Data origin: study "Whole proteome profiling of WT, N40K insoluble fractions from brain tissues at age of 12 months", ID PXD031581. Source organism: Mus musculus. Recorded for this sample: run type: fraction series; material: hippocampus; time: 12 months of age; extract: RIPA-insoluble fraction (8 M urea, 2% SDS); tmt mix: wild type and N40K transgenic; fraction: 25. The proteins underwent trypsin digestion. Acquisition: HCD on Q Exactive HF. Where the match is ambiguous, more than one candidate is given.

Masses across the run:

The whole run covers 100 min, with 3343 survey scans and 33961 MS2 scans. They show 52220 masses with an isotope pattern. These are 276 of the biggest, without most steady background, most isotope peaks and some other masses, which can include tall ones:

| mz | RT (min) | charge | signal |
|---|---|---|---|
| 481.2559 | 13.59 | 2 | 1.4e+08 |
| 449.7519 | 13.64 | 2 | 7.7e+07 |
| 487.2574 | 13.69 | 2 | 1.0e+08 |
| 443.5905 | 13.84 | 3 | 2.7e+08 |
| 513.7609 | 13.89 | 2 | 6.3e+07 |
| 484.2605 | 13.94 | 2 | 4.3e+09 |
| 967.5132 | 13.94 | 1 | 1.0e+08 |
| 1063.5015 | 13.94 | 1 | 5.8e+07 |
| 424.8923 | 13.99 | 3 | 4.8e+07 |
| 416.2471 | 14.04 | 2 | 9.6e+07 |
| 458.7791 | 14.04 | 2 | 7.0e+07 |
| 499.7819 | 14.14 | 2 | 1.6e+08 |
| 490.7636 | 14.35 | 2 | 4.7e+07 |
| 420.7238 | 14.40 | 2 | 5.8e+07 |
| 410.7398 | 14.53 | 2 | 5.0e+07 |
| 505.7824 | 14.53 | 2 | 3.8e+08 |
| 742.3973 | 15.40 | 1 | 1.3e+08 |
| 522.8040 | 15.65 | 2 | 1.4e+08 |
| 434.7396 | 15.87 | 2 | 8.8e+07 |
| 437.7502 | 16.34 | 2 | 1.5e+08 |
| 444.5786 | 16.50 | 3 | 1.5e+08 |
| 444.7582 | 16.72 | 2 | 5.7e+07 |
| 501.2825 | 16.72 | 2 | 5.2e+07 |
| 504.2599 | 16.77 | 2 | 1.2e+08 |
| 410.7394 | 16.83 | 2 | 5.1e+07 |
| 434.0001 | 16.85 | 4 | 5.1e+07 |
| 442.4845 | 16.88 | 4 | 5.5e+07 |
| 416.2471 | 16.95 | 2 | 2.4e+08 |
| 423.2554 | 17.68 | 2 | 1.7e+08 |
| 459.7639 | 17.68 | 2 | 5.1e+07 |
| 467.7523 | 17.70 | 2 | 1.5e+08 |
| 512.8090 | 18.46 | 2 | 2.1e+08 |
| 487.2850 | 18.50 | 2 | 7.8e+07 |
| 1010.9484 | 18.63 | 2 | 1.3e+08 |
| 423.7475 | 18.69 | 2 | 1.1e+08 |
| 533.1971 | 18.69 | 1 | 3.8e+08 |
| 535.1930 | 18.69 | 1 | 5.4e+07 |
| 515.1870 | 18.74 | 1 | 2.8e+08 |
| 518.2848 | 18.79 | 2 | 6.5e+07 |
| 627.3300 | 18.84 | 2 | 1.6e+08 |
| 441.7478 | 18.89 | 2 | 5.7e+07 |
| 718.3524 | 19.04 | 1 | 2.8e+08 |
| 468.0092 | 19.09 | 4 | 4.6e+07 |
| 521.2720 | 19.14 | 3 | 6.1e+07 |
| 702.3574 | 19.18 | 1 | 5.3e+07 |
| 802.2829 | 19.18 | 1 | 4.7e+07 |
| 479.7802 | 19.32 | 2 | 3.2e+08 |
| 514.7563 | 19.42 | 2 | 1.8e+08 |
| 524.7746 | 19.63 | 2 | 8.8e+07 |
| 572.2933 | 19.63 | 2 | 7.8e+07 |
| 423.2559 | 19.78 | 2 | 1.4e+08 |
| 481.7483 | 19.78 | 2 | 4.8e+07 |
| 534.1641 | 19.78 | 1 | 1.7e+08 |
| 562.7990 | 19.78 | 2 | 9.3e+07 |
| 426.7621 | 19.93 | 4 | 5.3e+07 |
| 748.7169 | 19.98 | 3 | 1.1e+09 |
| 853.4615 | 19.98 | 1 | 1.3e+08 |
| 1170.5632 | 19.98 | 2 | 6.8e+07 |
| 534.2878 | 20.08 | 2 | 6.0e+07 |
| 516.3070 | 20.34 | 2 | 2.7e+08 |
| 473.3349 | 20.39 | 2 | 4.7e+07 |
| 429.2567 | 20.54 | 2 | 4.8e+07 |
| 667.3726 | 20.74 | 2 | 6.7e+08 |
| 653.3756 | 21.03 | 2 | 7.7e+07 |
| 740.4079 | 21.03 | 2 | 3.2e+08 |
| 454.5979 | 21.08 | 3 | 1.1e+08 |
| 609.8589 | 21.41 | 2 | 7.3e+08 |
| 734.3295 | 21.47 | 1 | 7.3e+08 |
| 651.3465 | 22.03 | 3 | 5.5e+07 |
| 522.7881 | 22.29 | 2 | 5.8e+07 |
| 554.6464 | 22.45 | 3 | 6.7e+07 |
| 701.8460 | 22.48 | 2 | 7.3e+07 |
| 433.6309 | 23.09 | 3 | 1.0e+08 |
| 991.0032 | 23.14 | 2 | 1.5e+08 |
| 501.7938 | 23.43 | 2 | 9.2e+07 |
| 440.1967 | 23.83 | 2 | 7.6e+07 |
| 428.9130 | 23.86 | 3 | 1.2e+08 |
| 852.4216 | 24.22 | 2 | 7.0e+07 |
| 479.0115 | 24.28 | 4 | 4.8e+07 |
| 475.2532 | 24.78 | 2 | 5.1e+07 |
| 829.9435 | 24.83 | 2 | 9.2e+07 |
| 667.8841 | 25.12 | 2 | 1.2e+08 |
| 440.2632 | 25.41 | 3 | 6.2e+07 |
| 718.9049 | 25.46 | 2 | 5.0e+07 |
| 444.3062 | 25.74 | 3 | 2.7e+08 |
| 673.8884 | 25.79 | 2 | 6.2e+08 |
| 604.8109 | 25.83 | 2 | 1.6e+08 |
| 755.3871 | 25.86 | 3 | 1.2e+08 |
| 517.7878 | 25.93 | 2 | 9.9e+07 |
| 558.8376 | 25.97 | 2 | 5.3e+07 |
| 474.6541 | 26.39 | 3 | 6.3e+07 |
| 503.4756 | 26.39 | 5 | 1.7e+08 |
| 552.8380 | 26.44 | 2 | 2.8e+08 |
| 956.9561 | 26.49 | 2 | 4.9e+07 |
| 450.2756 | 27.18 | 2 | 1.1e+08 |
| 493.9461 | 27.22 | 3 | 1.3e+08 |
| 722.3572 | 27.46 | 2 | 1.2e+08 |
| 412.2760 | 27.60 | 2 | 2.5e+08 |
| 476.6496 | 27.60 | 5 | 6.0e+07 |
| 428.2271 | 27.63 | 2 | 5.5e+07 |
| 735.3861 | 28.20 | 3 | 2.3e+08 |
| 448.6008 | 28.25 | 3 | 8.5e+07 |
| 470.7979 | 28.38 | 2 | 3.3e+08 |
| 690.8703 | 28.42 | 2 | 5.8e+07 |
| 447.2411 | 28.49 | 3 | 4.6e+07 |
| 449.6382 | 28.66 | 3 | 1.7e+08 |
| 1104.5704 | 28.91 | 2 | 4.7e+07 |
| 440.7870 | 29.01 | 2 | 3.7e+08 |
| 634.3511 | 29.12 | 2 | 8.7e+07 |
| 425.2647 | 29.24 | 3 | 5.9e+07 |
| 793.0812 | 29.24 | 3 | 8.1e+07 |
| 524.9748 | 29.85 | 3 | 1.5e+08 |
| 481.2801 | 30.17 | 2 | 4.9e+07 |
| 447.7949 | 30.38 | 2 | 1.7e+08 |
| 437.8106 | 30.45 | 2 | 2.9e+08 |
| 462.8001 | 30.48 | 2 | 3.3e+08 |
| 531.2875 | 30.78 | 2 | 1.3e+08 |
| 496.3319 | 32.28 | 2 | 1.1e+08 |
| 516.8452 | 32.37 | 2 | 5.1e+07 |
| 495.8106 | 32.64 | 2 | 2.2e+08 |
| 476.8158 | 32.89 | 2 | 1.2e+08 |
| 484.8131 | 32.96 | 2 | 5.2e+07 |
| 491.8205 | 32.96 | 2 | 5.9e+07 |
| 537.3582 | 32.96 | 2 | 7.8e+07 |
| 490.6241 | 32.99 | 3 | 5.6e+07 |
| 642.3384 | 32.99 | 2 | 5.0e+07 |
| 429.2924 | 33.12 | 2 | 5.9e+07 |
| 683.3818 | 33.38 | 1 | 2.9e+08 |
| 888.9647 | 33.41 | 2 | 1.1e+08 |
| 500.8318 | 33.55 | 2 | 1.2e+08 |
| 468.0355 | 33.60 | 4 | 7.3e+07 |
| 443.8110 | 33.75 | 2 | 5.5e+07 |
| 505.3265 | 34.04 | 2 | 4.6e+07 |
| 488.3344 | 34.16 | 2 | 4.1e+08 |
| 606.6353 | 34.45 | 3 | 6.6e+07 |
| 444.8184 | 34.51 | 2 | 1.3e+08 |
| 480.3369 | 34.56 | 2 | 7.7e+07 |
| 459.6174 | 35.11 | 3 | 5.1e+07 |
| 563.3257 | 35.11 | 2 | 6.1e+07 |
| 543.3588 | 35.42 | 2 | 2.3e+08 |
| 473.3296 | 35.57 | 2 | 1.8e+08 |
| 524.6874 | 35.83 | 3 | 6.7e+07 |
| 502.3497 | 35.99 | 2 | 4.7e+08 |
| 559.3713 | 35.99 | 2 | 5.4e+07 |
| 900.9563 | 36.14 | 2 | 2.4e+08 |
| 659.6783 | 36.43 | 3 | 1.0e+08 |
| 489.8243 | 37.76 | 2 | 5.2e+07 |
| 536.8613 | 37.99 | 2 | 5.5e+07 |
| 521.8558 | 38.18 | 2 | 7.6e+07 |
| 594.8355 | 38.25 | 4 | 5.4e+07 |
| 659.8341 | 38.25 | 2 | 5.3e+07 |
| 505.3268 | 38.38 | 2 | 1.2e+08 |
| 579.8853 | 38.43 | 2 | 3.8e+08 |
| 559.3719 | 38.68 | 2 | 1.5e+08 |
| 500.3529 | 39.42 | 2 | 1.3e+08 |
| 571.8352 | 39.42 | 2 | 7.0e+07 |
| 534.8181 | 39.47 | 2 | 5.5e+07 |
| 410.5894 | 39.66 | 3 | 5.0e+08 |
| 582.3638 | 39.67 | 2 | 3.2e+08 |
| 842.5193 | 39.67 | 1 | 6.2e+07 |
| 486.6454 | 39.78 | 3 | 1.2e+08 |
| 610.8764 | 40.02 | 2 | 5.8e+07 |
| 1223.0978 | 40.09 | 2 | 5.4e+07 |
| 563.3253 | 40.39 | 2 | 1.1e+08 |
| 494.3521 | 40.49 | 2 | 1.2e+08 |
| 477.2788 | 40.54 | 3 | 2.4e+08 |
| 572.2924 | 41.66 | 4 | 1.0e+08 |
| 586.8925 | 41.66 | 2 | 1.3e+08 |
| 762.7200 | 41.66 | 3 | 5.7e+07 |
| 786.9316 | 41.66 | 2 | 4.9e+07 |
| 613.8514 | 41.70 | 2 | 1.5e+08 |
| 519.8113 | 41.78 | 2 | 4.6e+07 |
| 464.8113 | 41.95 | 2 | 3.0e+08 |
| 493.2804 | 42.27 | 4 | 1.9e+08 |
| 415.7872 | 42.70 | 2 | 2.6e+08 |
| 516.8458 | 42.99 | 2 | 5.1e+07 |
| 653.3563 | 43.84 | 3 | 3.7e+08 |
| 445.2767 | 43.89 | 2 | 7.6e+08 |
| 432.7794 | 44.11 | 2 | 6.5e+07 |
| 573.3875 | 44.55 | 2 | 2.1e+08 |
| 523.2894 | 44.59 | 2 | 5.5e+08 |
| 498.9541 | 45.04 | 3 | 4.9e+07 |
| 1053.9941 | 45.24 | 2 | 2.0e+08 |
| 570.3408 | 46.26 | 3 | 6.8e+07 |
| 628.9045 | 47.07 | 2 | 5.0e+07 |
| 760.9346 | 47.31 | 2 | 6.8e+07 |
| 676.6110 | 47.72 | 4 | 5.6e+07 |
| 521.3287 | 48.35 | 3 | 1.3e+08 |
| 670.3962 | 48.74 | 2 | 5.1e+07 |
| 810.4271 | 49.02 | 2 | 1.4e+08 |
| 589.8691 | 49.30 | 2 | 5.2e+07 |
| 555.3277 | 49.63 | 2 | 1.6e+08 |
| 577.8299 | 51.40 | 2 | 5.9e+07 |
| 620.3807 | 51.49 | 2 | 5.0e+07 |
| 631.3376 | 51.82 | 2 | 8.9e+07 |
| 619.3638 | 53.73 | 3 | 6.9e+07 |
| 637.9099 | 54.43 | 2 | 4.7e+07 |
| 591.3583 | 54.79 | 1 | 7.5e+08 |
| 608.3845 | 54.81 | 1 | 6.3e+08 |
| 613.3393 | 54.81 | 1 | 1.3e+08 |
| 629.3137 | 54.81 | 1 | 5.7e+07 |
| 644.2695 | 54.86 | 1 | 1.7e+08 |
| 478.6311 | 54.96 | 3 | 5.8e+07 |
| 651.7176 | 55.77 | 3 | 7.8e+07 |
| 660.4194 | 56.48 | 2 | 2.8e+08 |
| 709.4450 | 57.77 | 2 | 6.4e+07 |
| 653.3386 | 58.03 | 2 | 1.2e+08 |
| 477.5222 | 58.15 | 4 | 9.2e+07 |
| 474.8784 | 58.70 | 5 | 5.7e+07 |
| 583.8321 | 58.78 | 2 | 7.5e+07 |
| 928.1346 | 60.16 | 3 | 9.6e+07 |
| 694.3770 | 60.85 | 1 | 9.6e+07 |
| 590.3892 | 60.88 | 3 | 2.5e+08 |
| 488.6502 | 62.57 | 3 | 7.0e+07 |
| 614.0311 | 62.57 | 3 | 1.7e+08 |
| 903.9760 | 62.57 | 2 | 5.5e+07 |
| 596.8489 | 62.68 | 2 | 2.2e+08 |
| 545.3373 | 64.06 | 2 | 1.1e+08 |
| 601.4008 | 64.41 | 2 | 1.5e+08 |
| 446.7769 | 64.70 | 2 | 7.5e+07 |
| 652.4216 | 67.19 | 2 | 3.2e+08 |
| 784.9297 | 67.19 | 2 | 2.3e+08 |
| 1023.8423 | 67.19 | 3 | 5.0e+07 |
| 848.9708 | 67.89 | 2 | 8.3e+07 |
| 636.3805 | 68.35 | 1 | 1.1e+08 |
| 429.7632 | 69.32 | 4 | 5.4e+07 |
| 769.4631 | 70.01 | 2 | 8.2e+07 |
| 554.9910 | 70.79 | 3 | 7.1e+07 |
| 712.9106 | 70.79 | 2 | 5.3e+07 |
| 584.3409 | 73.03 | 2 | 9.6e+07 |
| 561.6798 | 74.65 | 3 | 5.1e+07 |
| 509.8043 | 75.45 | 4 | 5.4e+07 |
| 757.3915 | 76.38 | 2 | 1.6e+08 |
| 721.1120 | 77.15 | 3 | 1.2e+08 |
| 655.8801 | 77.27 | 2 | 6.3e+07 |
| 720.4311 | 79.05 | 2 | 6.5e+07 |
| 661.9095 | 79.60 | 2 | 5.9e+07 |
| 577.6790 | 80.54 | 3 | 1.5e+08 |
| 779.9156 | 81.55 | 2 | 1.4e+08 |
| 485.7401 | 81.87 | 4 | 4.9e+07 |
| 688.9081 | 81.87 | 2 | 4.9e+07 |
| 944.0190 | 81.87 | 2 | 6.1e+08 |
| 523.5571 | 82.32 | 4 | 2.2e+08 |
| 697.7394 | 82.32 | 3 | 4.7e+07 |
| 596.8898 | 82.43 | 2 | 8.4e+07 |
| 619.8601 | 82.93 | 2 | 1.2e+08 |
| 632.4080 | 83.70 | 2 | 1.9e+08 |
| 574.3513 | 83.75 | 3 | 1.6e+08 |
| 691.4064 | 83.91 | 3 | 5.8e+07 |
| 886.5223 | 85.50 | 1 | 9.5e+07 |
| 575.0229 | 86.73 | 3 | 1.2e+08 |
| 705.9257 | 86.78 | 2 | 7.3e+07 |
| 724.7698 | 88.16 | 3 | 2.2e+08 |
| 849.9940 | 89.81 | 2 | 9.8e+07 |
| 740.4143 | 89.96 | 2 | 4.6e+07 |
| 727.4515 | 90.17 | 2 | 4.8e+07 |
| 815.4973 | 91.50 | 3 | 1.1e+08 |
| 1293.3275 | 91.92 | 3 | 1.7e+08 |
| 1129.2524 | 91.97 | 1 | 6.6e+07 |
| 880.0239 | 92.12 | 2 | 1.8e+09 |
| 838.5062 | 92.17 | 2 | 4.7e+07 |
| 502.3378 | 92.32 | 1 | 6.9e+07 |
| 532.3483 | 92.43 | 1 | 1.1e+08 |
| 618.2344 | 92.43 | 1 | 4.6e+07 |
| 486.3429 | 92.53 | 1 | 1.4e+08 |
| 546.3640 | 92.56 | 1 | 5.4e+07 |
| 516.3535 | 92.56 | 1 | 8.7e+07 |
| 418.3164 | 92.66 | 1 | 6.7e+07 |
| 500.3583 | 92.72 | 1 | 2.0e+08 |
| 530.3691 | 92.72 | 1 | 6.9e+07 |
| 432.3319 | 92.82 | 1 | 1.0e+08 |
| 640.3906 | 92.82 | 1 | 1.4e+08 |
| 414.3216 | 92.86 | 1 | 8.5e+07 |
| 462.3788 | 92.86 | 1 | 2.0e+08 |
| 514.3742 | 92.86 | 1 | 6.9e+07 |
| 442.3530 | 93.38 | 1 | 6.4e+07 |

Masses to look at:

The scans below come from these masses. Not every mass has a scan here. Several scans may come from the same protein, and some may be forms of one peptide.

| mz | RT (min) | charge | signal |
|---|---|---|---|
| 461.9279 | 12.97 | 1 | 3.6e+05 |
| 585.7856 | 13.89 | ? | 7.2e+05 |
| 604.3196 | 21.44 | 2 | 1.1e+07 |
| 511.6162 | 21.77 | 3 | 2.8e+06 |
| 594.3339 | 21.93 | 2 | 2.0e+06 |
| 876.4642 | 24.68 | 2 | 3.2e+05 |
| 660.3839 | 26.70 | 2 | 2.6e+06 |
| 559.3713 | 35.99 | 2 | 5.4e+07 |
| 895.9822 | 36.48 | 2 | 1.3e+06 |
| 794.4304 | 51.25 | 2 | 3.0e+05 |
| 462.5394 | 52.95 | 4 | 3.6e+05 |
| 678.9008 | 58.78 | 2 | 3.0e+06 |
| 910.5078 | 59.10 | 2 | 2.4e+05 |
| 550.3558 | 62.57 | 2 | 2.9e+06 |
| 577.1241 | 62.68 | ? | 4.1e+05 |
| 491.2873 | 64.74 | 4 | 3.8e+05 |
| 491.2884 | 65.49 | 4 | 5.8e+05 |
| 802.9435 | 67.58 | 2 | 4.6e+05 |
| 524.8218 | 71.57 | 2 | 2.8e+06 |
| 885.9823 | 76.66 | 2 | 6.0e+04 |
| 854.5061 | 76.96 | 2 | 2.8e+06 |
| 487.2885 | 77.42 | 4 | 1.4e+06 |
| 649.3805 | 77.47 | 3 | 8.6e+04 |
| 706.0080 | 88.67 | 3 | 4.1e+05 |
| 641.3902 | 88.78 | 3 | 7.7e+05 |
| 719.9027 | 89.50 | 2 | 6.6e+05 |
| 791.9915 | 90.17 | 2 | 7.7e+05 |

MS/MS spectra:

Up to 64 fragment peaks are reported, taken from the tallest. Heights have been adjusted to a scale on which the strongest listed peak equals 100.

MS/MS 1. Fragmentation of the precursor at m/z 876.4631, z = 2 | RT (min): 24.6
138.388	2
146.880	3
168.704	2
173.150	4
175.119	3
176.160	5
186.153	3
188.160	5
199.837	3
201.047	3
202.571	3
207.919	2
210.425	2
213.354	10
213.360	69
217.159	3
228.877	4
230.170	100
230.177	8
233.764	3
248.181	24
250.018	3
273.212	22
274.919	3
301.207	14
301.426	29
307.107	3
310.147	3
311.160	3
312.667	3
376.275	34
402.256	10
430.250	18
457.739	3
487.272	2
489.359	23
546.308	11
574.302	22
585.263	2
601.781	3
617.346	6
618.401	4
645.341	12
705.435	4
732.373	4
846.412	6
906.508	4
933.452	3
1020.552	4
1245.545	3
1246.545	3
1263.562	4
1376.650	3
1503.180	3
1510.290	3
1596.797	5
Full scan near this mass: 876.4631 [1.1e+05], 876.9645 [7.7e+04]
Assignment: [+229.1629]-AEGSASNSNSELK[+229.1629]
Confidence in the match: 99%
Marked peaks: y1 +K[+229.1629] at 376.275; y2 +L at 489.359; y3 +E at 618.401; y4 +S at 705.435; y6 +SN at 906.508; y7 +N at 1020.552; b1 +[+229.1629]-A at 301.207; b2 +E at 430.250; b3 +G at 487.272; b4 +S at 574.302; b5 +A at 645.341; b6 +S at 732.373; b7 +N at 846.412; b8 +S at 933.452; b11 +NSE at 1263.562; b12 +L at 1376.650; b11-18 at 1245.545; b11-17 at 1246.545; a1 at 273.212; a2 at 402.256; a4 at 546.308; a5 at 617.346; whole tag at 230.170

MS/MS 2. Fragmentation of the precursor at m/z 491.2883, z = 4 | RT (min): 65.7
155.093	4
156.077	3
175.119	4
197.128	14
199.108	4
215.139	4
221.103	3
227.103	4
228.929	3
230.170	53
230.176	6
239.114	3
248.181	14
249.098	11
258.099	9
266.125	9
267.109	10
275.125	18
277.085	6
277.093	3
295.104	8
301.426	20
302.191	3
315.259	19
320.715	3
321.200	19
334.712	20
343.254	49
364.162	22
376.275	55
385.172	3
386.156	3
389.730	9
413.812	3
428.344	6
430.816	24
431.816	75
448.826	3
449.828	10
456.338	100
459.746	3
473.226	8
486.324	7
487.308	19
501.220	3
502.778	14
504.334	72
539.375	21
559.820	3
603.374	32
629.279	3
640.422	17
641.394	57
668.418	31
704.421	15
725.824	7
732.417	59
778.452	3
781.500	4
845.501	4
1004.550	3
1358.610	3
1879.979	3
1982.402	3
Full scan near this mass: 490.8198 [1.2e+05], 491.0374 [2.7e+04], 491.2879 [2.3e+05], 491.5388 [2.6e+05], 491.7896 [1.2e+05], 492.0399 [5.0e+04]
Assignment: [+229.1629]-LLM[+15.9949]EIIPEHHQK[+229.1629]
Confidence in the match: 99%
Marked peaks: y1 +K[+229.1629] at 376.275; y2 +Q at 504.334; y3 +H at 641.394; y3^2 at 321.200; y4 +H at 778.452; y4^2 at 389.730; y6 +PE at 1004.550; y6^2 at 502.778; b1 +[+229.1629]-L at 343.254; b2 +L at 456.338; b3 +M[+15.9949] at 603.374; b4 +E at 732.417; b5 +I at 845.501; y2-18 at 486.324; y2-17 at 487.308; b3-64 at 539.375; b4-64 at 668.418; b5-64 at 781.500; a1 at 315.259; a2 at 428.344; a4 at 704.421; int PE-28 at 199.108; int PE at 227.103; int EH-28 at 239.114; int EH-18 at 249.098; int HQ at 266.125; int EH at 267.109; int HH at 275.125; int M[+15.9949]E at 277.085; int PEH at 364.162; int PEHH at 501.220; int PEHHQ at 629.279; whole tag at 230.170

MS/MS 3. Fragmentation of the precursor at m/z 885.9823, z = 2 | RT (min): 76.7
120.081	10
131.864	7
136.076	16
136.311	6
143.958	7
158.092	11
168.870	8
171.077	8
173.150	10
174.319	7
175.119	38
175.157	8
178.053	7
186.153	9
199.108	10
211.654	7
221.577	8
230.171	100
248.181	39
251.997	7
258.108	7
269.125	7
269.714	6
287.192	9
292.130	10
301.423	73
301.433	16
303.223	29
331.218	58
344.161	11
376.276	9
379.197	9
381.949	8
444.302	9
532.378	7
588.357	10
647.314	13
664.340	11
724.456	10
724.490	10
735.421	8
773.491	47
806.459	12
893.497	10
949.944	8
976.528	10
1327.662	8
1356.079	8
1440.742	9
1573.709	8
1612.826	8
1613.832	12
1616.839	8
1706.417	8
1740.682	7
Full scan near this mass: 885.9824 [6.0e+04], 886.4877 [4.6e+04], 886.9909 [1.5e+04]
Assignment: [+229.1629]-TIGSFASTLPTYQR
Confidence in the match: 99%
Marked peaks: y1 +R at 175.119; y5 at 664.340; y12 at 1327.662; y13 +I at 1440.742; b1 +[+229.1629]-T at 331.218; b2 +I at 444.302; b4 +GS at 588.357; b5 +F at 735.421; b6 +A at 806.459; b7 +S at 893.497; y1-17 at 158.092; y5-17 at 647.314; b8-18 at 976.528; a1 at 303.223; int GSF at 292.130; immonium F at 120.081; immonium Y at 136.076; whole tag at 230.171

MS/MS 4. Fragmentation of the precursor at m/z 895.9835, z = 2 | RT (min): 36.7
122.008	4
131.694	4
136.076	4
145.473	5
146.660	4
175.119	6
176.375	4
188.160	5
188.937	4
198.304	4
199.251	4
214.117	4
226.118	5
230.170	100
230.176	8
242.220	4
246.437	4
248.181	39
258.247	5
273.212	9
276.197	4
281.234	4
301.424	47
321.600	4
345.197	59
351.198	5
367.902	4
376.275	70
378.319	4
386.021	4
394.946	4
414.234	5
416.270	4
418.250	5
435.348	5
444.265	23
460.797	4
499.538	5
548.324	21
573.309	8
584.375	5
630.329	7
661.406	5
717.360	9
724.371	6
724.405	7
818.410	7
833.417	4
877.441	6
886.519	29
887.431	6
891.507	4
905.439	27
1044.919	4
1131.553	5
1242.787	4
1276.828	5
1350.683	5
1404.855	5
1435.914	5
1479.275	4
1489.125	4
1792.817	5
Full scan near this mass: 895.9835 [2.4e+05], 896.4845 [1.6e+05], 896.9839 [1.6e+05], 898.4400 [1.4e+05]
Assignment: [+229.1629]-DVEGSTSPQIGDK[+229.1629]
Confidence in the match: 99%
Marked peaks: y1 +K[+229.1629] at 376.275; y3 +GD at 548.324; y4 +I at 661.406; y6 +PQ at 886.519; b1 +[+229.1629]-D at 345.197; b2 +V at 444.265; b3 +E at 573.309; b4 +G at 630.329; b5 +S at 717.360; b6 +T at 818.410; b7 +S at 905.439; b7-18 at 887.431; a2 at 416.270; a7 at 877.441; int PQ at 226.118; whole tag at 230.170

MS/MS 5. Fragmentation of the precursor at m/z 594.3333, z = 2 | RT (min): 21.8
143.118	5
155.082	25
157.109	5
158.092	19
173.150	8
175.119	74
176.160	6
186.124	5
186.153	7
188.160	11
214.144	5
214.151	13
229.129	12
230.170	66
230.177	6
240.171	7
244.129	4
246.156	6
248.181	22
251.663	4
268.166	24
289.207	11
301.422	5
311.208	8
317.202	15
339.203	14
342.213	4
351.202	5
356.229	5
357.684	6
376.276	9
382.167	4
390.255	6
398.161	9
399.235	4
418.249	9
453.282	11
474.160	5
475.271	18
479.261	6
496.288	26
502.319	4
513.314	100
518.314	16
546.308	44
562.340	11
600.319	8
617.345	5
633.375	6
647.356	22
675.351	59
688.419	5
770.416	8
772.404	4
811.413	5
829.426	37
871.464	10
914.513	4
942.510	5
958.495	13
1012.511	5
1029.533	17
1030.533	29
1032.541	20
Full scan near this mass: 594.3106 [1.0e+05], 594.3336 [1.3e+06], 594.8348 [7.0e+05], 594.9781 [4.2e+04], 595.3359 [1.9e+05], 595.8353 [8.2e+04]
Assignment: [+229.1629]-STGAEPGLAR
Confidence in the match: 99%
Marked peaks: y1 +R at 175.119; y2 +A at 246.156; y5 +PGL at 513.314; y8 +GAE at 770.416; y9 +T at 871.464; b1 +[+229.1629]-S at 317.202; b2 +T at 418.249; b3 +G at 475.271; b4 +A at 546.308; b5 +E at 675.351; b6 +P at 772.404; b7 +G at 829.426; b8 +L at 942.510; y1-18 at 157.109; y1-17 at 158.092; y2-17 at 229.129; y3-17 at 342.213; y4-17 at 399.235; y5-17 at 496.288; b7-18 at 811.413; a1 at 289.207; a2 at 390.255; a4 at 518.314; a5 at 647.356; a8 at 914.513; int PG at 155.082; int PGL at 268.166; int PGLA at 339.203; whole tag at 230.170

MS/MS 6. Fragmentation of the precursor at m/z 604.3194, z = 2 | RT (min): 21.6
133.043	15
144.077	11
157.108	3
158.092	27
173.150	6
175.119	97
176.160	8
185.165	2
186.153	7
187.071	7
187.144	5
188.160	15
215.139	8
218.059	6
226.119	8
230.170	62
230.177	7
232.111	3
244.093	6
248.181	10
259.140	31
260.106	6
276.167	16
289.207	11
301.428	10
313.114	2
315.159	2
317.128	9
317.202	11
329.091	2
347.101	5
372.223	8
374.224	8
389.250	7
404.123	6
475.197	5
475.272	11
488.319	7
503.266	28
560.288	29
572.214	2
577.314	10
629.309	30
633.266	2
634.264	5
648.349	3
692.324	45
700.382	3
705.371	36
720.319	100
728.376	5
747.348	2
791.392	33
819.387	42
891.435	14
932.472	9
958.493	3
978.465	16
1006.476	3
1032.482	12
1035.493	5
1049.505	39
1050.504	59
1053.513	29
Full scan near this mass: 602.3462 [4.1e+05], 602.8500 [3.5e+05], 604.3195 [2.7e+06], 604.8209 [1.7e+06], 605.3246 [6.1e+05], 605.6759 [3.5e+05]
Assignment: [+229.1629]-SGEGC[+57.0215]VITR
Confidence in the match: 99%
Marked peaks: y1 +R at 175.119; y2 +T at 276.167; y3 +I at 389.250; y4 +V at 488.319; y5 +C[+57.0215] at 648.349; y6 +G at 705.371; y8 +GE at 891.435; b1 +[+229.1629]-S at 317.202; b2 +G at 374.224; b3 +E at 503.266; b4 +G at 560.288; b5 +C[+57.0215] at 720.319; b6 +V at 819.387; b7 +I at 932.472; y1-18 at 157.108; y1-17 at 158.092; y2-17 at 259.140; y3-17 at 372.223; a1 at 289.207; a3 at 475.272; a5 at 692.324; a6 at 791.392; int GE at 187.071; int IT-28 at 187.144; int IT at 215.139; int GC[+57.0215] at 218.059; int C[+57.0215]V-28 at 232.111; int GEG at 244.093; int C[+57.0215]V at 260.106; int GC[+57.0215]V at 317.128; int EGC[+57.0215]-18 at 329.091; int EGC[+57.0215] at 347.101; int GEGC[+57.0215] at 404.123; immonium C(cam) at 133.043; whole tag at 230.170

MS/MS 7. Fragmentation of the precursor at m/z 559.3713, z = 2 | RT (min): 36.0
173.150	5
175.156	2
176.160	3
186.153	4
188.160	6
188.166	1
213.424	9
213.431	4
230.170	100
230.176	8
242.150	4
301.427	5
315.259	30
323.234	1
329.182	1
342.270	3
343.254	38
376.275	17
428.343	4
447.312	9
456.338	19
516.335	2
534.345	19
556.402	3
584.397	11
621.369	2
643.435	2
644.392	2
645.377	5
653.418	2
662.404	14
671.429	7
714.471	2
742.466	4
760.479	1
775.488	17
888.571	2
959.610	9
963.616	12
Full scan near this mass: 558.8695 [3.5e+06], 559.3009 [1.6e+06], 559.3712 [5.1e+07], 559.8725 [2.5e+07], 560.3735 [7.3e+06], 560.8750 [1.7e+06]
Assignment: [+229.1629]-LVAASAK[+229.1629]
Confidence in the match: 85%
Marked peaks: y1 +K[+229.1629] at 376.275; y2 +A at 447.312; y3 +S at 534.345; y6 +VAA at 775.488; b1 +[+229.1629]-L at 343.254; b4 +VAA at 584.397; b5 +S at 671.429; b6 +A at 742.466; y3-18 at 516.335; b5-18 at 653.418; a1 at 315.259; a4 at 556.402; a5 at 643.435; a6 at 714.471; int VAA at 242.150; int VAAS at 329.182; whole tag at 230.170

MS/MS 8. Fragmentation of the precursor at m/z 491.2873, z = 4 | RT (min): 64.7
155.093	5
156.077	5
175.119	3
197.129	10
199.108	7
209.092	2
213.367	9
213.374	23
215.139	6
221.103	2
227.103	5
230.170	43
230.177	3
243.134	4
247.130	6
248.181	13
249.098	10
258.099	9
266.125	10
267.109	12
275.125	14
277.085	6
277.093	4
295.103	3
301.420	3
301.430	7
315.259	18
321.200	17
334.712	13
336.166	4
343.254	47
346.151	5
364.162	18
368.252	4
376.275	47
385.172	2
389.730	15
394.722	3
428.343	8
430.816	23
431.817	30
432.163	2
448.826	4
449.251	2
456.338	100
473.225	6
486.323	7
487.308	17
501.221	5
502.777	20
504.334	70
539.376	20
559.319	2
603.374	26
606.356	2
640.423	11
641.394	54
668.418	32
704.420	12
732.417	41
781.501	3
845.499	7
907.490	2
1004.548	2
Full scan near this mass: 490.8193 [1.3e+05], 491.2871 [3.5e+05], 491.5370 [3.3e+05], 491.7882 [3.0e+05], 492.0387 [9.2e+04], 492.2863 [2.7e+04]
The same precursor as scan 2. Shared peaks include that scan's b5, y1, y2, y3, y3^2, y4^2, y6 and y6^2.
Assignment: [+229.1629]-LLM[+15.9949]EIIPEHHQK[+229.1629]
Confidence in the match: 99%
Marked peaks: y1 +K[+229.1629] at 376.275; y2 +Q at 504.334; y3 +H at 641.394; y3^2 at 321.200; y4^2 +H at 389.730; y5 +E at 907.490; y6 +P at 1004.548; y6^2 at 502.777; y7^2 +I at 559.319; b1 +[+229.1629]-L at 343.254; b2 +L at 456.338; b3 +M[+15.9949] at 603.374; b4 +E at 732.417; b5 +I at 845.499; y2-18 at 486.323; y2-17 at 487.308; b3-64 at 539.376; b4-64 at 668.418; b5-64 at 781.501; a1 at 315.259; a2 at 428.343; a4 at 704.420; int PE-28 at 199.108; int PE-18 at 209.092; int EI-28 at 215.139; int PE at 227.103; int EI at 243.134; int HH-28 at 247.130; int EH-18 at 249.098; int HQ at 266.125; int EH at 267.109; int HH at 275.125; int M[+15.9949]E at 277.085; int PEH-18 at 346.151; int PEH at 364.162; int PEHH at 501.221; whole tag at 230.170

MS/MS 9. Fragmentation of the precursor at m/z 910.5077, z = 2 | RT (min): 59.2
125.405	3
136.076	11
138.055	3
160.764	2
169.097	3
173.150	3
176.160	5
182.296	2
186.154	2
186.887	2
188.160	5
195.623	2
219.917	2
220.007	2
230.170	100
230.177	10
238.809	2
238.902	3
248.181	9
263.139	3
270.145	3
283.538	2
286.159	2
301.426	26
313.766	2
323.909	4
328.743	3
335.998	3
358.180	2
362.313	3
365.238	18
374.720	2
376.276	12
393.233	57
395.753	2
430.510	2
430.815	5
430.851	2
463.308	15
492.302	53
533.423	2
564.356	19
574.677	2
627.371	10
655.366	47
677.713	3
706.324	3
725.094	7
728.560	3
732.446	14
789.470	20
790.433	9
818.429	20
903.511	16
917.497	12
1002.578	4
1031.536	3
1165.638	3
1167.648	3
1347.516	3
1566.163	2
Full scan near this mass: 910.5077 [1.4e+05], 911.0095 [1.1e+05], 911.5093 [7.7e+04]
Assignment: [+229.1629]-YVYYVNGPATSK[+229.1629]
Confidence in the match: 99%
Marked peaks: y1 +K[+229.1629] at 376.276; y2 +S at 463.308; y3 +T at 564.356; y5 +PA at 732.446; y6 +G at 789.470; y7 +N at 903.511; y8 +V at 1002.578; y9 +Y at 1165.638; b1 +[+229.1629]-Y at 393.233; b2 +V at 492.302; b3 +Y at 655.366; b4 +Y at 818.429; b5 +V at 917.497; b6 +N at 1031.536; a1 at 365.238; a3 at 627.371; a4 at 790.433; int PA at 169.097; int VY at 263.139; int PAT at 270.145; immonium Y at 136.076; whole tag at 230.170

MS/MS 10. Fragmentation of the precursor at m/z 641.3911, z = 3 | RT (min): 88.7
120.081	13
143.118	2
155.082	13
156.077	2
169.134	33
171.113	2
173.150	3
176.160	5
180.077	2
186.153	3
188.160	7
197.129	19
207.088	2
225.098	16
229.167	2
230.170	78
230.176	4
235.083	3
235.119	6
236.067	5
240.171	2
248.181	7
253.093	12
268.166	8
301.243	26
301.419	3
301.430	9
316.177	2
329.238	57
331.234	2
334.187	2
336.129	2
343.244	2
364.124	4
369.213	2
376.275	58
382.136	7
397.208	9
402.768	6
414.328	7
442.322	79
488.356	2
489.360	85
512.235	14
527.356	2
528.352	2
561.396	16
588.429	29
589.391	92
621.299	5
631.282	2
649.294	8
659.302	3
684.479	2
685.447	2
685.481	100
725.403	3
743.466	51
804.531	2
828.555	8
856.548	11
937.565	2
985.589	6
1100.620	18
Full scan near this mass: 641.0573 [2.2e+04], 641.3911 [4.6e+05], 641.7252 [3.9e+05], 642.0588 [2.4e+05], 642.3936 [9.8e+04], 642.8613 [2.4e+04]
Assignment: [+229.1629]-VLFPGIEDHPVLK[+229.1629]
Confidence in the match: 99%
Marked peaks: y1 +K[+229.1629] at 376.275; y2 +L at 489.360; y3 +V at 588.429; y4 +P at 685.481; y4^2 at 343.244; y6 +DH at 937.565; b1 +[+229.1629]-V at 329.238; b2 +L at 442.322; b3 +F at 589.391; b5 +PG at 743.466; b6 +I at 856.548; b7 +E at 985.589; b8 +D at 1100.620; a1 at 301.243; a2 at 414.328; a3 at 561.396; a6 at 828.555; int GI-28 at 143.118; int PG at 155.082; int PV-28 at 169.134; int GI at 171.113; int PV at 197.129; int DH-28 at 225.098; int HP at 235.119; int DH at 253.093; int PGI at 268.166; int HPV at 334.187; int EDH-18 at 364.124; int EDH at 382.136; int PGIE at 397.208; int PGIED at 512.235; int PGIEDH at 649.294; immonium F at 120.081; whole tag at 230.170

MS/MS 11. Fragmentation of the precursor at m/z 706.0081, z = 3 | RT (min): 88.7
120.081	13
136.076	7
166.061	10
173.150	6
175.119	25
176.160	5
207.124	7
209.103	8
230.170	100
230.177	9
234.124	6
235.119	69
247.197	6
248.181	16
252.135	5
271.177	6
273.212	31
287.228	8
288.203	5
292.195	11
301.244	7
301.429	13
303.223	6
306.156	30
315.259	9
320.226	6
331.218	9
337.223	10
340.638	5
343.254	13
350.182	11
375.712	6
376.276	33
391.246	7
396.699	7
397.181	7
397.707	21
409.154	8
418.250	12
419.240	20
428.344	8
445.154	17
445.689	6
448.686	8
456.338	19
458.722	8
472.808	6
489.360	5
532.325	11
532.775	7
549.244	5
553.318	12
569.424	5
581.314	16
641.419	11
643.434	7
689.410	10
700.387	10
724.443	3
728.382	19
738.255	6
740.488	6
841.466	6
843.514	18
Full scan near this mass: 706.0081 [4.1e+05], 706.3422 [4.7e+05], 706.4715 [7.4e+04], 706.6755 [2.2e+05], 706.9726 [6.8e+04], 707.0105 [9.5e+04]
Assignment: not identified

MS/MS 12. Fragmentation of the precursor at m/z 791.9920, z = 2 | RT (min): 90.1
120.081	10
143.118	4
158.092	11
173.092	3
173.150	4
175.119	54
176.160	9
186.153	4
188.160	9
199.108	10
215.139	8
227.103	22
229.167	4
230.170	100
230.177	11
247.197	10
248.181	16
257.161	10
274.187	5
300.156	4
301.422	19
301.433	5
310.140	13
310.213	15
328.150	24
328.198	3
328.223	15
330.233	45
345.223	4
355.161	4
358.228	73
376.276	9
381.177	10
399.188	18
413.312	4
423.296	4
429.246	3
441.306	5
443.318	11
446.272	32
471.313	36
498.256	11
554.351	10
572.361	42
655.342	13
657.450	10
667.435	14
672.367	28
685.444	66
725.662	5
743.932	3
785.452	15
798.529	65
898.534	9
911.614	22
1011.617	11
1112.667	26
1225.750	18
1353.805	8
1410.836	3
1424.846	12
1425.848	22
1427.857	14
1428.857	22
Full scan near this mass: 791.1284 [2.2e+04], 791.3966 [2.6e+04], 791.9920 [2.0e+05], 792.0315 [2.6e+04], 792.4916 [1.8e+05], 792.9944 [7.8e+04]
Assignment: [+229.1629]-QLTLLIPETAVR
Confidence in the match: 99%
Marked peaks: y1 +R at 175.119; y2 +V at 274.187; y3 +A at 345.223; y4 +T at 446.272; y6 +PE at 672.367; y7 +I at 785.452; y8 +L at 898.534; y9 +L at 1011.617; y10 +T at 1112.667; y11 +L at 1225.750; b1 +[+229.1629]-Q at 358.228; b2 +L at 471.313; b3 +T at 572.361; b4 +L at 685.444; b5 +L at 798.529; b6 +I at 911.614; y1-17 at 158.092; y2-17 at 257.161; y3-17 at 328.198; y4-17 at 429.246; y6-17 at 655.342; b3-18 at 554.351; b4-18 at 667.435; a1 at 330.233; a2 at 443.318; a4 at 657.450; int TA at 173.092; int PE-28 at 199.108; int LT at 215.139; int PE at 227.103; int PET-18 at 310.140; int LTL-18 at 310.213; int PET at 328.150; int LTL at 328.223; int PETA at 399.188; int LTLL at 441.306; int PETAV at 498.256; whole tag at 230.170

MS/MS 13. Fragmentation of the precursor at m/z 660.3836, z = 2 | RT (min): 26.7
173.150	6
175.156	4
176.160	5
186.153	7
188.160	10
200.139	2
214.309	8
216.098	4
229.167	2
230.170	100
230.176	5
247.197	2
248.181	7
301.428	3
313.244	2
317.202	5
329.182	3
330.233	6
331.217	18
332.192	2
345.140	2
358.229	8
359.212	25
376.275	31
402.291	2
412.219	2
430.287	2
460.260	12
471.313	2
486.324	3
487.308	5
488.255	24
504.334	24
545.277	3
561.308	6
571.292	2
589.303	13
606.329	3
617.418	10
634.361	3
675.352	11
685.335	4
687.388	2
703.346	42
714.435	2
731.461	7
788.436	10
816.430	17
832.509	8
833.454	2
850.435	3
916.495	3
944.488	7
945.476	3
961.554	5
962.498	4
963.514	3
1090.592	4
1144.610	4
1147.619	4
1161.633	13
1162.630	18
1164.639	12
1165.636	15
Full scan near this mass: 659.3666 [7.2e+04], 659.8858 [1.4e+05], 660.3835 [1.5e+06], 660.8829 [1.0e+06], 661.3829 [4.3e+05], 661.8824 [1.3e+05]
Assignment: [+229.1629]-EETNIQK[+229.1629]
Confidence in the match: 99%
Marked peaks: y1 +K[+229.1629] at 376.275; y2 +Q at 504.334; y3 +I at 617.418; y4 +N at 731.461; y5 +T at 832.509; y6 +E at 961.554; b1 +[+229.1629]-E at 359.212; b2 +E at 488.255; b3 +T at 589.303; b4 +N at 703.346; b5 +I at 816.430; b6 +Q at 944.488; y2-18 at 486.324; y2-17 at 487.308; y4-17 at 714.435; b3-18 at 571.292; b4-18 at 685.335; a1 at 331.217; a2 at 460.260; a3 at 561.308; a4 at 675.352; a5 at 788.436; a6 at 916.495; int TN at 216.098; int TNI at 329.182; int ETN at 345.140; whole tag at 230.170
Another precursor seems to contribute: [+229.1629]-QLSEEEK[+229.1629], 2+, precursor 660.87. Ions: b2 at 471.313; y3 at 634.361; b4 at 687.388; y5 at 850.435; b6 at 945.476; y6 at 963.514

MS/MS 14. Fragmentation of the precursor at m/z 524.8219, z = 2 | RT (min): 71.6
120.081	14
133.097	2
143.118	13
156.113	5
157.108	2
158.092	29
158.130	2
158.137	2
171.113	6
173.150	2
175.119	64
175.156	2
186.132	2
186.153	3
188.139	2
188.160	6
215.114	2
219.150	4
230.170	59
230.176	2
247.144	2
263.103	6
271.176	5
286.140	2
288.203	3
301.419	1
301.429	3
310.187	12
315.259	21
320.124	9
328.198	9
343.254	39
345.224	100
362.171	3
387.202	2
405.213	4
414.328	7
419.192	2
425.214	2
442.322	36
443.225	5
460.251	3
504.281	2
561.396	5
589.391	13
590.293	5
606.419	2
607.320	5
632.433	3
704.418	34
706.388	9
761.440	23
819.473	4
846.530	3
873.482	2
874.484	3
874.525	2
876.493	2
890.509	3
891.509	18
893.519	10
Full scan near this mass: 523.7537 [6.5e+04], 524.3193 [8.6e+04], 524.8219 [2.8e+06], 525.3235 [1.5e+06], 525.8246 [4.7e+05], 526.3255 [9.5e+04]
Assignment: [+229.1629]-LVFDGLR
Confidence in the match: 99%
Marked peaks: y1 +R at 175.119; y2 +L at 288.203; y3 +G at 345.224; y4 +D at 460.251; y5 +F at 607.320; y6 +V at 706.388; b1 +[+229.1629]-L at 343.254; b2 +V at 442.322; b3 +F at 589.391; b4 +D at 704.418; b5 +G at 761.440; b6 +L at 874.525; y1-18 at 157.108; y1-17 at 158.092; y2-17 at 271.176; y3-17 at 328.198; y4-17 at 443.225; y5-17 at 590.293; a1 at 315.259; a2 at 414.328; a3 at 561.396; a6 at 846.530; int GL-28 at 143.118; int GL at 171.113; int VF-28 at 219.150; int VF at 247.144; int FD at 263.103; int DGL at 286.140; int FDG at 320.124; int VFD at 362.171; int VFDG at 419.192; immonium F at 120.081; whole tag at 230.170

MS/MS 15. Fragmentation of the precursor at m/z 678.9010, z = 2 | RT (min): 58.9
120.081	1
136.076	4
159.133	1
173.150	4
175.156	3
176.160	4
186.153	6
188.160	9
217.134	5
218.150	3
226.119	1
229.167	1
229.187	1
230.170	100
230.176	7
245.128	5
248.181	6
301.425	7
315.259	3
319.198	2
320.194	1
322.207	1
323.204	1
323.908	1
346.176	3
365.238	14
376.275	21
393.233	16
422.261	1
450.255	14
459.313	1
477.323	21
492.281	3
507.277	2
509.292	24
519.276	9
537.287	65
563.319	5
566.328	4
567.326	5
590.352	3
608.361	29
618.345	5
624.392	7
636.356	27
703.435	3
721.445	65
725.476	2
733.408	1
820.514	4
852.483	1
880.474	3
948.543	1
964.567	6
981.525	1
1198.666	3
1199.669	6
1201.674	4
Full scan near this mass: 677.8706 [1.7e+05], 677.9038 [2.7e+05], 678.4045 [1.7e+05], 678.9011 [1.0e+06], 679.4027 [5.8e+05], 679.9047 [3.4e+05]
Assignment: [+229.1629]-YGSVPFTK[+229.1629]
Confidence in the match: 99%
Marked peaks: y1 +K[+229.1629] at 376.275; y2 +T at 477.323; y3 +F at 624.392; y4 +P at 721.445; y5 +V at 820.514; y7 +GS at 964.567; b1 +[+229.1629]-Y at 393.233; b2 +G at 450.255; b3 +S at 537.287; b4 +V at 636.356; b5 +P at 733.408; b6 +F at 880.474; b7 +T at 981.525; y2-18 at 459.313; y4-18 at 703.435; b3-18 at 519.276; b4-18 at 618.345; a1 at 365.238; a2 at 422.261; a3 at 509.292; a4 at 608.361; a6 at 852.483; int PF-28 at 217.134; int PF at 245.128; int PFT at 346.176; immonium F at 120.081; immonium Y at 136.076; whole tag at 230.170

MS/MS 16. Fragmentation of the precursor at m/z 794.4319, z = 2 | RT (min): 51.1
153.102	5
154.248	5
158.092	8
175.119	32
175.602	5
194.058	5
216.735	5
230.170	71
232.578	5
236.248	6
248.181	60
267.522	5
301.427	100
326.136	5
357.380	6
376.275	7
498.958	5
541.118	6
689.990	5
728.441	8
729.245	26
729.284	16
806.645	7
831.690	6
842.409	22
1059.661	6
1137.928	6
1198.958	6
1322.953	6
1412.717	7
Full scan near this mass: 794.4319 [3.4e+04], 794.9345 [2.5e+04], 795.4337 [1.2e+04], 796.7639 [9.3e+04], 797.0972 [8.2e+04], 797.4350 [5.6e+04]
Assignment: unidentified

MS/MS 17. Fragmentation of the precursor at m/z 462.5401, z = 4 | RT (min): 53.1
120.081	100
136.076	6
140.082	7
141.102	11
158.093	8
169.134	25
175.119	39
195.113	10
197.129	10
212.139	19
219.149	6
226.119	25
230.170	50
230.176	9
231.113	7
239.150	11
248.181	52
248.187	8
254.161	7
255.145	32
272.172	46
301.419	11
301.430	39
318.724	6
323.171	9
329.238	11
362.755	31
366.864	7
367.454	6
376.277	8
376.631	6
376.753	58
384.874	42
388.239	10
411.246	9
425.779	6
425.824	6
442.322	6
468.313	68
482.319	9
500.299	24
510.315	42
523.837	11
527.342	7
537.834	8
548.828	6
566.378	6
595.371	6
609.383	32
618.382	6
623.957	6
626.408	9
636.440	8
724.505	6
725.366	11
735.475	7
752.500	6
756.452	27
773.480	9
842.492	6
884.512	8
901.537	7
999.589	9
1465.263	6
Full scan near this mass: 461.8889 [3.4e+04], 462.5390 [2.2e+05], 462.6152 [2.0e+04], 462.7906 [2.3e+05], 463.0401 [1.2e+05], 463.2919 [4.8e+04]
Assignment: [+229.1629]-VRPVAPPQFVVRPR
Confidence in the match: 99%
Marked peaks: y1 +R at 175.119; y2 +P at 272.172; y4 +VR at 527.342; y5 +V at 626.408; y6 +F at 773.480; y7 +Q at 901.537; b1 +[+229.1629]-V at 329.238; b5 at 752.500; b5^2 at 376.753; b8^2 +PPQ at 537.834; y1-17 at 158.093; y2-18 at 254.161; y2-17 at 255.145; y3-17 at 411.246; y4-17 at 510.315; y5-17 at 609.383; y6-17 at 756.452; y7-17 at 884.512; b2-17 at 468.313; b5-17 at 735.475; a5 at 724.505; int PV-28 at 169.134; int PP at 195.113; int PV at 197.129; int PQ at 226.119; int PPQ at 323.171; immonium F at 120.081; whole tag at 230.170

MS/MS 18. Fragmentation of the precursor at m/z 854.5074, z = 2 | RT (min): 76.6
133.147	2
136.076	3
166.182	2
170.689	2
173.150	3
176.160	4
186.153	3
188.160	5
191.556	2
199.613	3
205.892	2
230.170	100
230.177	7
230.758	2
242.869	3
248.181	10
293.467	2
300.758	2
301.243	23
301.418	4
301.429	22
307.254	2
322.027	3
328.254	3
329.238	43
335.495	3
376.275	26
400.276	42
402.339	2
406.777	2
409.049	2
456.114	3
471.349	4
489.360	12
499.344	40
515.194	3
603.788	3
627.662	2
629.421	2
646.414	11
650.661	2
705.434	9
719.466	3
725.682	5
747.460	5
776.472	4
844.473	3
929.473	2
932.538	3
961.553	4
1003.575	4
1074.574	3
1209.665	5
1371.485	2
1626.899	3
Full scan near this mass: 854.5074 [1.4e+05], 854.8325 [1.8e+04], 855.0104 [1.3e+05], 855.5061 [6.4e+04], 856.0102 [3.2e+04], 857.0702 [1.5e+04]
Assignment: [+229.1629]-VAVFTANASEIK[+229.1629]
Confidence in the match: 99%
Marked peaks: y1 +K[+229.1629] at 376.275; y2 +I at 489.360; y4 +SE at 705.434; y5 +A at 776.472; y7 +AN at 961.553; y9 +FT at 1209.665; b1 +[+229.1629]-V at 329.238; b2 +A at 400.276; b3 +V at 499.344; b4 +F at 646.414; b5 +T at 747.460; b7 +AN at 932.538; b8 +A at 1003.575; a1 at 301.243; a3 at 471.349; a5 at 719.466; whole tag at 230.170

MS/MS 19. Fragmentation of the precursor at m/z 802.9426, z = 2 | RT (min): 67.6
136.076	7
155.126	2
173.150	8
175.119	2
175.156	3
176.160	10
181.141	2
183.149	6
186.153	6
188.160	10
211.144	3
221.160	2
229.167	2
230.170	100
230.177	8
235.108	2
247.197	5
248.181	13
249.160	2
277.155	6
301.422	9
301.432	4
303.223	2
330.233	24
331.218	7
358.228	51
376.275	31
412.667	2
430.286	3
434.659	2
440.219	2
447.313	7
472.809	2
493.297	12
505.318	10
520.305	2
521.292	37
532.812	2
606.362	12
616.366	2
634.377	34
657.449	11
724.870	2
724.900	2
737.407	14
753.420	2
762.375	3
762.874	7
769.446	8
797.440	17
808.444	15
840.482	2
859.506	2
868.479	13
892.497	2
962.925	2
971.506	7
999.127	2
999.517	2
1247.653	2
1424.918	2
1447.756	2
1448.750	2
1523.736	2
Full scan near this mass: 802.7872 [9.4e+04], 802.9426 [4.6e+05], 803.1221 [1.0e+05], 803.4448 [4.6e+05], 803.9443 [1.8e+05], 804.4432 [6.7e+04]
Assignment: [+229.1629]-QYLYAMTEK[+229.1629]
Confidence in the match: 99%
Marked peaks: y1 +K[+229.1629] at 376.275; y2 +E at 505.318; y3 +T at 606.362; y4 +M at 737.407; y5 +A at 808.444; y6 +Y at 971.506; y8 +YL at 1247.653; b1 +[+229.1629]-Q at 358.228; b2 +Y at 521.292; b3 +L at 634.377; b4 +Y at 797.440; b5 +A at 868.479; b6 +M at 999.517; b3-18 at 616.366; a1 at 330.233; a2 at 493.297; a4 at 769.446; a5 at 840.482; int YA at 235.108; int YL-28 at 249.160; int YL at 277.155; int YLY at 440.219; immonium Y at 136.076; whole tag at 230.170

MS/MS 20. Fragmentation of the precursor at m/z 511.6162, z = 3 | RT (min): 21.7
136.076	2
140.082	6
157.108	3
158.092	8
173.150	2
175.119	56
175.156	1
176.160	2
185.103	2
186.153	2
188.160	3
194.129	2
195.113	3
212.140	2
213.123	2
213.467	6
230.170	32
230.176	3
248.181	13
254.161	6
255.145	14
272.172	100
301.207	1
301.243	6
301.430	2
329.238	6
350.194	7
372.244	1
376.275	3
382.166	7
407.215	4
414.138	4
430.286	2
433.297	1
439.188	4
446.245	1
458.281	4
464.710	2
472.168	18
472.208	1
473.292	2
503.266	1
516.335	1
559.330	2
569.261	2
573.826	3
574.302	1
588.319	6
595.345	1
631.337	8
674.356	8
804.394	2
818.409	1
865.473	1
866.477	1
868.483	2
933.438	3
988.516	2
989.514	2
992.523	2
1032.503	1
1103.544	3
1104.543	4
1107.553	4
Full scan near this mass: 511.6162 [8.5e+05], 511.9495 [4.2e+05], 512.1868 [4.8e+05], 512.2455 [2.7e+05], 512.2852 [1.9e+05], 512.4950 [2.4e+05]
Assignment: [+229.1629]-VETDK[+229.1629]DDPR
Confidence in the match: 99%
Marked peaks: y1 +R at 175.119; y2 +P at 272.172; b1 +[+229.1629]-V at 329.238; b2 +E at 458.281; b3 +T at 559.330; b4 +D at 674.356; b6^2 +K[+229.1629]D at 573.826; b7^2 +D at 631.337; y1-18 at 157.108; y1-17 at 158.092; y2-18 at 254.161; y2-17 at 255.145; a1 at 301.243; a2 at 430.286; int DK[+229.1629] at 473.292; int DK[+229.1629]D at 588.319; whole tag at 230.170

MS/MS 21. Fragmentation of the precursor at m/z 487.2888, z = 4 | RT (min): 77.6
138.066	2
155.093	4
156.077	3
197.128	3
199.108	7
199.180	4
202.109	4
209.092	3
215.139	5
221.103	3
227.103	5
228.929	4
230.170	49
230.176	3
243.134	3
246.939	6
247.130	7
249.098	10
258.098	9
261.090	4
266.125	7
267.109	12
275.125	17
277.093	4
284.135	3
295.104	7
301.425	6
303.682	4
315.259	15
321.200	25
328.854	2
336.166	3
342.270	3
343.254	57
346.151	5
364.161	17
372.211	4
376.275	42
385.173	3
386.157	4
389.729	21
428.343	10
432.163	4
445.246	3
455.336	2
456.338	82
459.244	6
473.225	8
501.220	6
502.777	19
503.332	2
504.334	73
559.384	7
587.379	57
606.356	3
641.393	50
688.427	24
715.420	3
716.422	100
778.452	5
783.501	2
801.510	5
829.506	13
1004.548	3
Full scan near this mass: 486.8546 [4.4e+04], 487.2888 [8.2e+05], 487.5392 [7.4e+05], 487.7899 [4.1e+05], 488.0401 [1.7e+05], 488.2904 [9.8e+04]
Relative to scan 8, this peptide measures about 15.99 Da lighter. The peaks in common include that scan's b2, y1, y2, y3, y3^2, y4^2, y6 and y6^2. Moved by the same mass: scan 8's b3 to 587.379, b4 to 716.422, b5 to 829.506.
Assignment: [+229.1629]-LLMEIIPEHHQK[+229.1629]
Confidence in the match: 99%
Marked peaks: y1 +K[+229.1629] at 376.275; y2 +Q at 504.334; y3 +H at 641.393; y3^2 at 321.200; y4 +H at 778.452; y4^2 at 389.729; y6 +PE at 1004.548; y6^2 at 502.777; b1 +[+229.1629]-L at 343.254; b2 +L at 456.338; b3 +M at 587.379; b4 +E at 716.422; b5 +I at 829.506; y5-18^2 at 445.246; a1 at 315.259; a2 at 428.343; a3 at 559.384; a4 at 688.427; a5 at 801.510; int PE-28 at 199.108; int PE-18 at 209.092; int EI-28 at 215.139; int PE at 227.103; int EI at 243.134; int HH-28 at 247.130; int EH-18 at 249.098; int ME at 261.090; int HQ at 266.125; int EH at 267.109; int HH at 275.125; int PEH-18 at 346.151; int PEH at 364.161; int PEHH at 501.220; whole tag at 230.170

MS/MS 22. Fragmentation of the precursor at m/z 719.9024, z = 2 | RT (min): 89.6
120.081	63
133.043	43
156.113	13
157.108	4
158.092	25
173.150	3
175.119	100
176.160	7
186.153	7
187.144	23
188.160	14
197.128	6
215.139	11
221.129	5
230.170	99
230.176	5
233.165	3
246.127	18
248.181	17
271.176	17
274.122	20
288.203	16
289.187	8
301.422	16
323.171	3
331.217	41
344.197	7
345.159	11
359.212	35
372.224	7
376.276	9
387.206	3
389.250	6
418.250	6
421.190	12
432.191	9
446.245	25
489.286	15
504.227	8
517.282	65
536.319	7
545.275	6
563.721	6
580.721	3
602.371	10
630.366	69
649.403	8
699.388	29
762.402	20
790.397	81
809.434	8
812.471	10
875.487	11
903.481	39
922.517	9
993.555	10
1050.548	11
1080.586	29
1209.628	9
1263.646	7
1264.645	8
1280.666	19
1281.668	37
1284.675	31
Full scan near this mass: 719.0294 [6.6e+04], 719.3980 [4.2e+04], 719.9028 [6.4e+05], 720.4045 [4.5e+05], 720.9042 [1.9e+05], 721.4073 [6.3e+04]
Assignment: [+229.1629]-ESALC[+57.0215]LFTLR
Confidence in the match: 99%
Marked peaks: y1 +R at 175.119; y2 +L at 288.203; y3 +T at 389.250; y4 +F at 536.319; y5 +L at 649.403; y6 +C[+57.0215] at 809.434; y7 +L at 922.517; y8 +A at 993.555; y9 +S at 1080.586; b1 +[+229.1629]-E at 359.212; b2 +S at 446.245; b3 +A at 517.282; b4 +L at 630.366; b5 +C[+57.0215] at 790.397; b6 +L at 903.481; b7 +F at 1050.548; y1-18 at 157.108; y1-17 at 158.092; y2-17 at 271.176; y3-17 at 372.224; a1 at 331.217; a2 at 418.250; a3 at 489.286; a4 at 602.371; a5 at 762.402; a6 at 875.487; int TL-28 at 187.144; int TL-18 at 197.128; int TL at 215.139; int LC[+57.0215]-28 at 246.127; int LC[+57.0215] at 274.122; int ALC[+57.0215] at 345.159; int LC[+57.0215]L at 387.206; int C[+57.0215]LF at 421.190; int SALC[+57.0215] at 432.191; immonium F at 120.081; immonium C(cam) at 133.043; whole tag at 230.170

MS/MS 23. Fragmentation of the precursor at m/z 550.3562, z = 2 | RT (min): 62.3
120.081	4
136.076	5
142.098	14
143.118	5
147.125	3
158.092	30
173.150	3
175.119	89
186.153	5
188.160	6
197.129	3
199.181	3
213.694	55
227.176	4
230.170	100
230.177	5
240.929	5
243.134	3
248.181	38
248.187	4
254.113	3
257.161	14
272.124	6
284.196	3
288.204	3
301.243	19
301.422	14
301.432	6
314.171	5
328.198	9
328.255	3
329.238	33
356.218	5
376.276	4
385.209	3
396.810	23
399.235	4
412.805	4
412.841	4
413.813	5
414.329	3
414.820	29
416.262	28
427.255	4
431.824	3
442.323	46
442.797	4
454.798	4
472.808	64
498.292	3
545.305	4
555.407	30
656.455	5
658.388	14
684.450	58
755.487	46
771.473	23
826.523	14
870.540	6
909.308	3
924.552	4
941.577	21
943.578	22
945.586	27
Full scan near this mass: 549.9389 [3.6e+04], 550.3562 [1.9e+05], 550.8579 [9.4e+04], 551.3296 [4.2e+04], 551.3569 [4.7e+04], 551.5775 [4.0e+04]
Assignment: [+229.1629]-VLLEAAVR
Confidence in the match: 99%
Marked peaks: y1 +R at 175.119; y4 +AAV at 416.262; y5 +E at 545.305; y6 +L at 658.388; y7 +L at 771.473; b1 +[+229.1629]-V at 329.238; b2 +L at 442.323; b3 +L at 555.407; b4 +E at 684.450; b5 +A at 755.487; b6 +A at 826.523; y1-17 at 158.092; y2-17 at 257.161; y3-17 at 328.198; y4-17 at 399.235; a1 at 301.243; a2 at 414.329; a4 at 656.455; int LL-28 at 199.181; int LL at 227.176; int LE at 243.134; int EAA-18 at 254.113; int EAA at 272.124; int LEA at 314.171; int LLE at 356.218; int LEAA at 385.209; int LLEA at 427.255; whole tag at 230.170

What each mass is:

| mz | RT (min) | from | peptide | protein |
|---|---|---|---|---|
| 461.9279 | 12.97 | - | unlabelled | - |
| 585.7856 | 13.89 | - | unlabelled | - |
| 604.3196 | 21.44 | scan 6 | [+229.1629]-SGEGC[+57.0215]VITR | Asah1 |
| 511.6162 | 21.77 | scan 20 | [+229.1629]-VETDK[+229.1629]DDPR | Robo2 (or a close relative) |
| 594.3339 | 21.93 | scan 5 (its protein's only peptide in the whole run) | [+229.1629]-STGAEPGLAR | Otud7a (or a close relative) (rests on one peptide) |
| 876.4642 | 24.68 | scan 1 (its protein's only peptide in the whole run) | [+229.1629]-AEGSASNSNSELK[+229.1629] | Kdm3b (rests on one peptide) |
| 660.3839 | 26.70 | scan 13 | [+229.1629]-EETNIQK[+229.1629] | Efr3b |
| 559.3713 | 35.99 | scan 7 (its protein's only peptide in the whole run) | [+229.1629]-LVAASAK[+229.1629] | Cdk5r2 (rests on one peptide) |
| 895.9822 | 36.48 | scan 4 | [+229.1629]-DVEGSTSPQIGDK[+229.1629] | Csde1 |
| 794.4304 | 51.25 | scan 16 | unlabelled | - |
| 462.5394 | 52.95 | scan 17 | [+229.1629]-VRPVAPPQFVVRPR | Robo2 |
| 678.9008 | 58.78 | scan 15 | [+229.1629]-YGSVPFTK[+229.1629] | Exoc7 |
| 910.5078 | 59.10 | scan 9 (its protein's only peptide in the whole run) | [+229.1629]-YVYYVNGPATSK[+229.1629] | Gnpat (rests on one peptide) |
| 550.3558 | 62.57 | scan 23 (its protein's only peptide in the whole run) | [+229.1629]-VLLEAAVR | Aco1 (or a close relative) (rests on one peptide) |
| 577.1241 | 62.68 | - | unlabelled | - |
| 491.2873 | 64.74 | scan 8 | [+229.1629]-LLM[+15.9949]EIIPEHHQK[+229.1629] | Exoc7 |
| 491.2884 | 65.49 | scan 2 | [+229.1629]-LLM[+15.9949]EIIPEHHQK[+229.1629] | Exoc7 |
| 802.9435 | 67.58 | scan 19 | [+229.1629]-QYLYAMTEK[+229.1629] | Plxna1 |
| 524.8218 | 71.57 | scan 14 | [+229.1629]-LVFDGLR | Dsp |
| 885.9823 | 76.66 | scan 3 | [+229.1629]-TIGSFASTLPTYQR | Efr3b |
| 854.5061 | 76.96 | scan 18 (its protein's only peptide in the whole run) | [+229.1629]-VAVFTANASEIK[+229.1629] | Mrpl1 (rests on one peptide) |
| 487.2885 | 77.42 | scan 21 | [+229.1629]-LLMEIIPEHHQK[+229.1629] | Exoc7 |
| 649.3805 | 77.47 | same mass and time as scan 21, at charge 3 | [+229.1629]-LLMEIIPEHHQK[+229.1629] | Exoc7 |
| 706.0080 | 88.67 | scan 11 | unlabelled | - |
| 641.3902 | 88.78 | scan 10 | [+229.1629]-VLFPGIEDHPVLK[+229.1629] | Plxna1 |
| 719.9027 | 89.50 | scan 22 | [+229.1629]-ESALC[+57.0215]LFTLR | Plxna1 |
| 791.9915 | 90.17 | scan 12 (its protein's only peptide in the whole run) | [+229.1629]-QLTLLIPETAVR | Usp34 (rests on one peptide) |

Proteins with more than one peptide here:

- Scans 2, 8, 15 and 21: 2 peptides of Exocyst complex component 7 (Exoc7, O35250). These scans cover residues 330-341 and 665-672 of its 697 residues.
- Scans 3 and 13: 2 peptides of Protein EFR3 homolog B (Efr3b, Q6ZQ18). These scans cover residues 381-394 and 535-541 of its 817 residues.
- Scans 10, 19 and 22: 3 peptides of Plexin-A1 (Plxna1, P70206). These scans cover residues 352-361, 495-503 and 1329-1341 of its 1894 residues.
- Scans 17 and 20: 2 peptides of Roundabout homolog 2 (Robo2, Q7TPD3). These scans cover residues 71-79 and 312-325 of its 1470 residues. 1 of the peptides could also come from a close relative.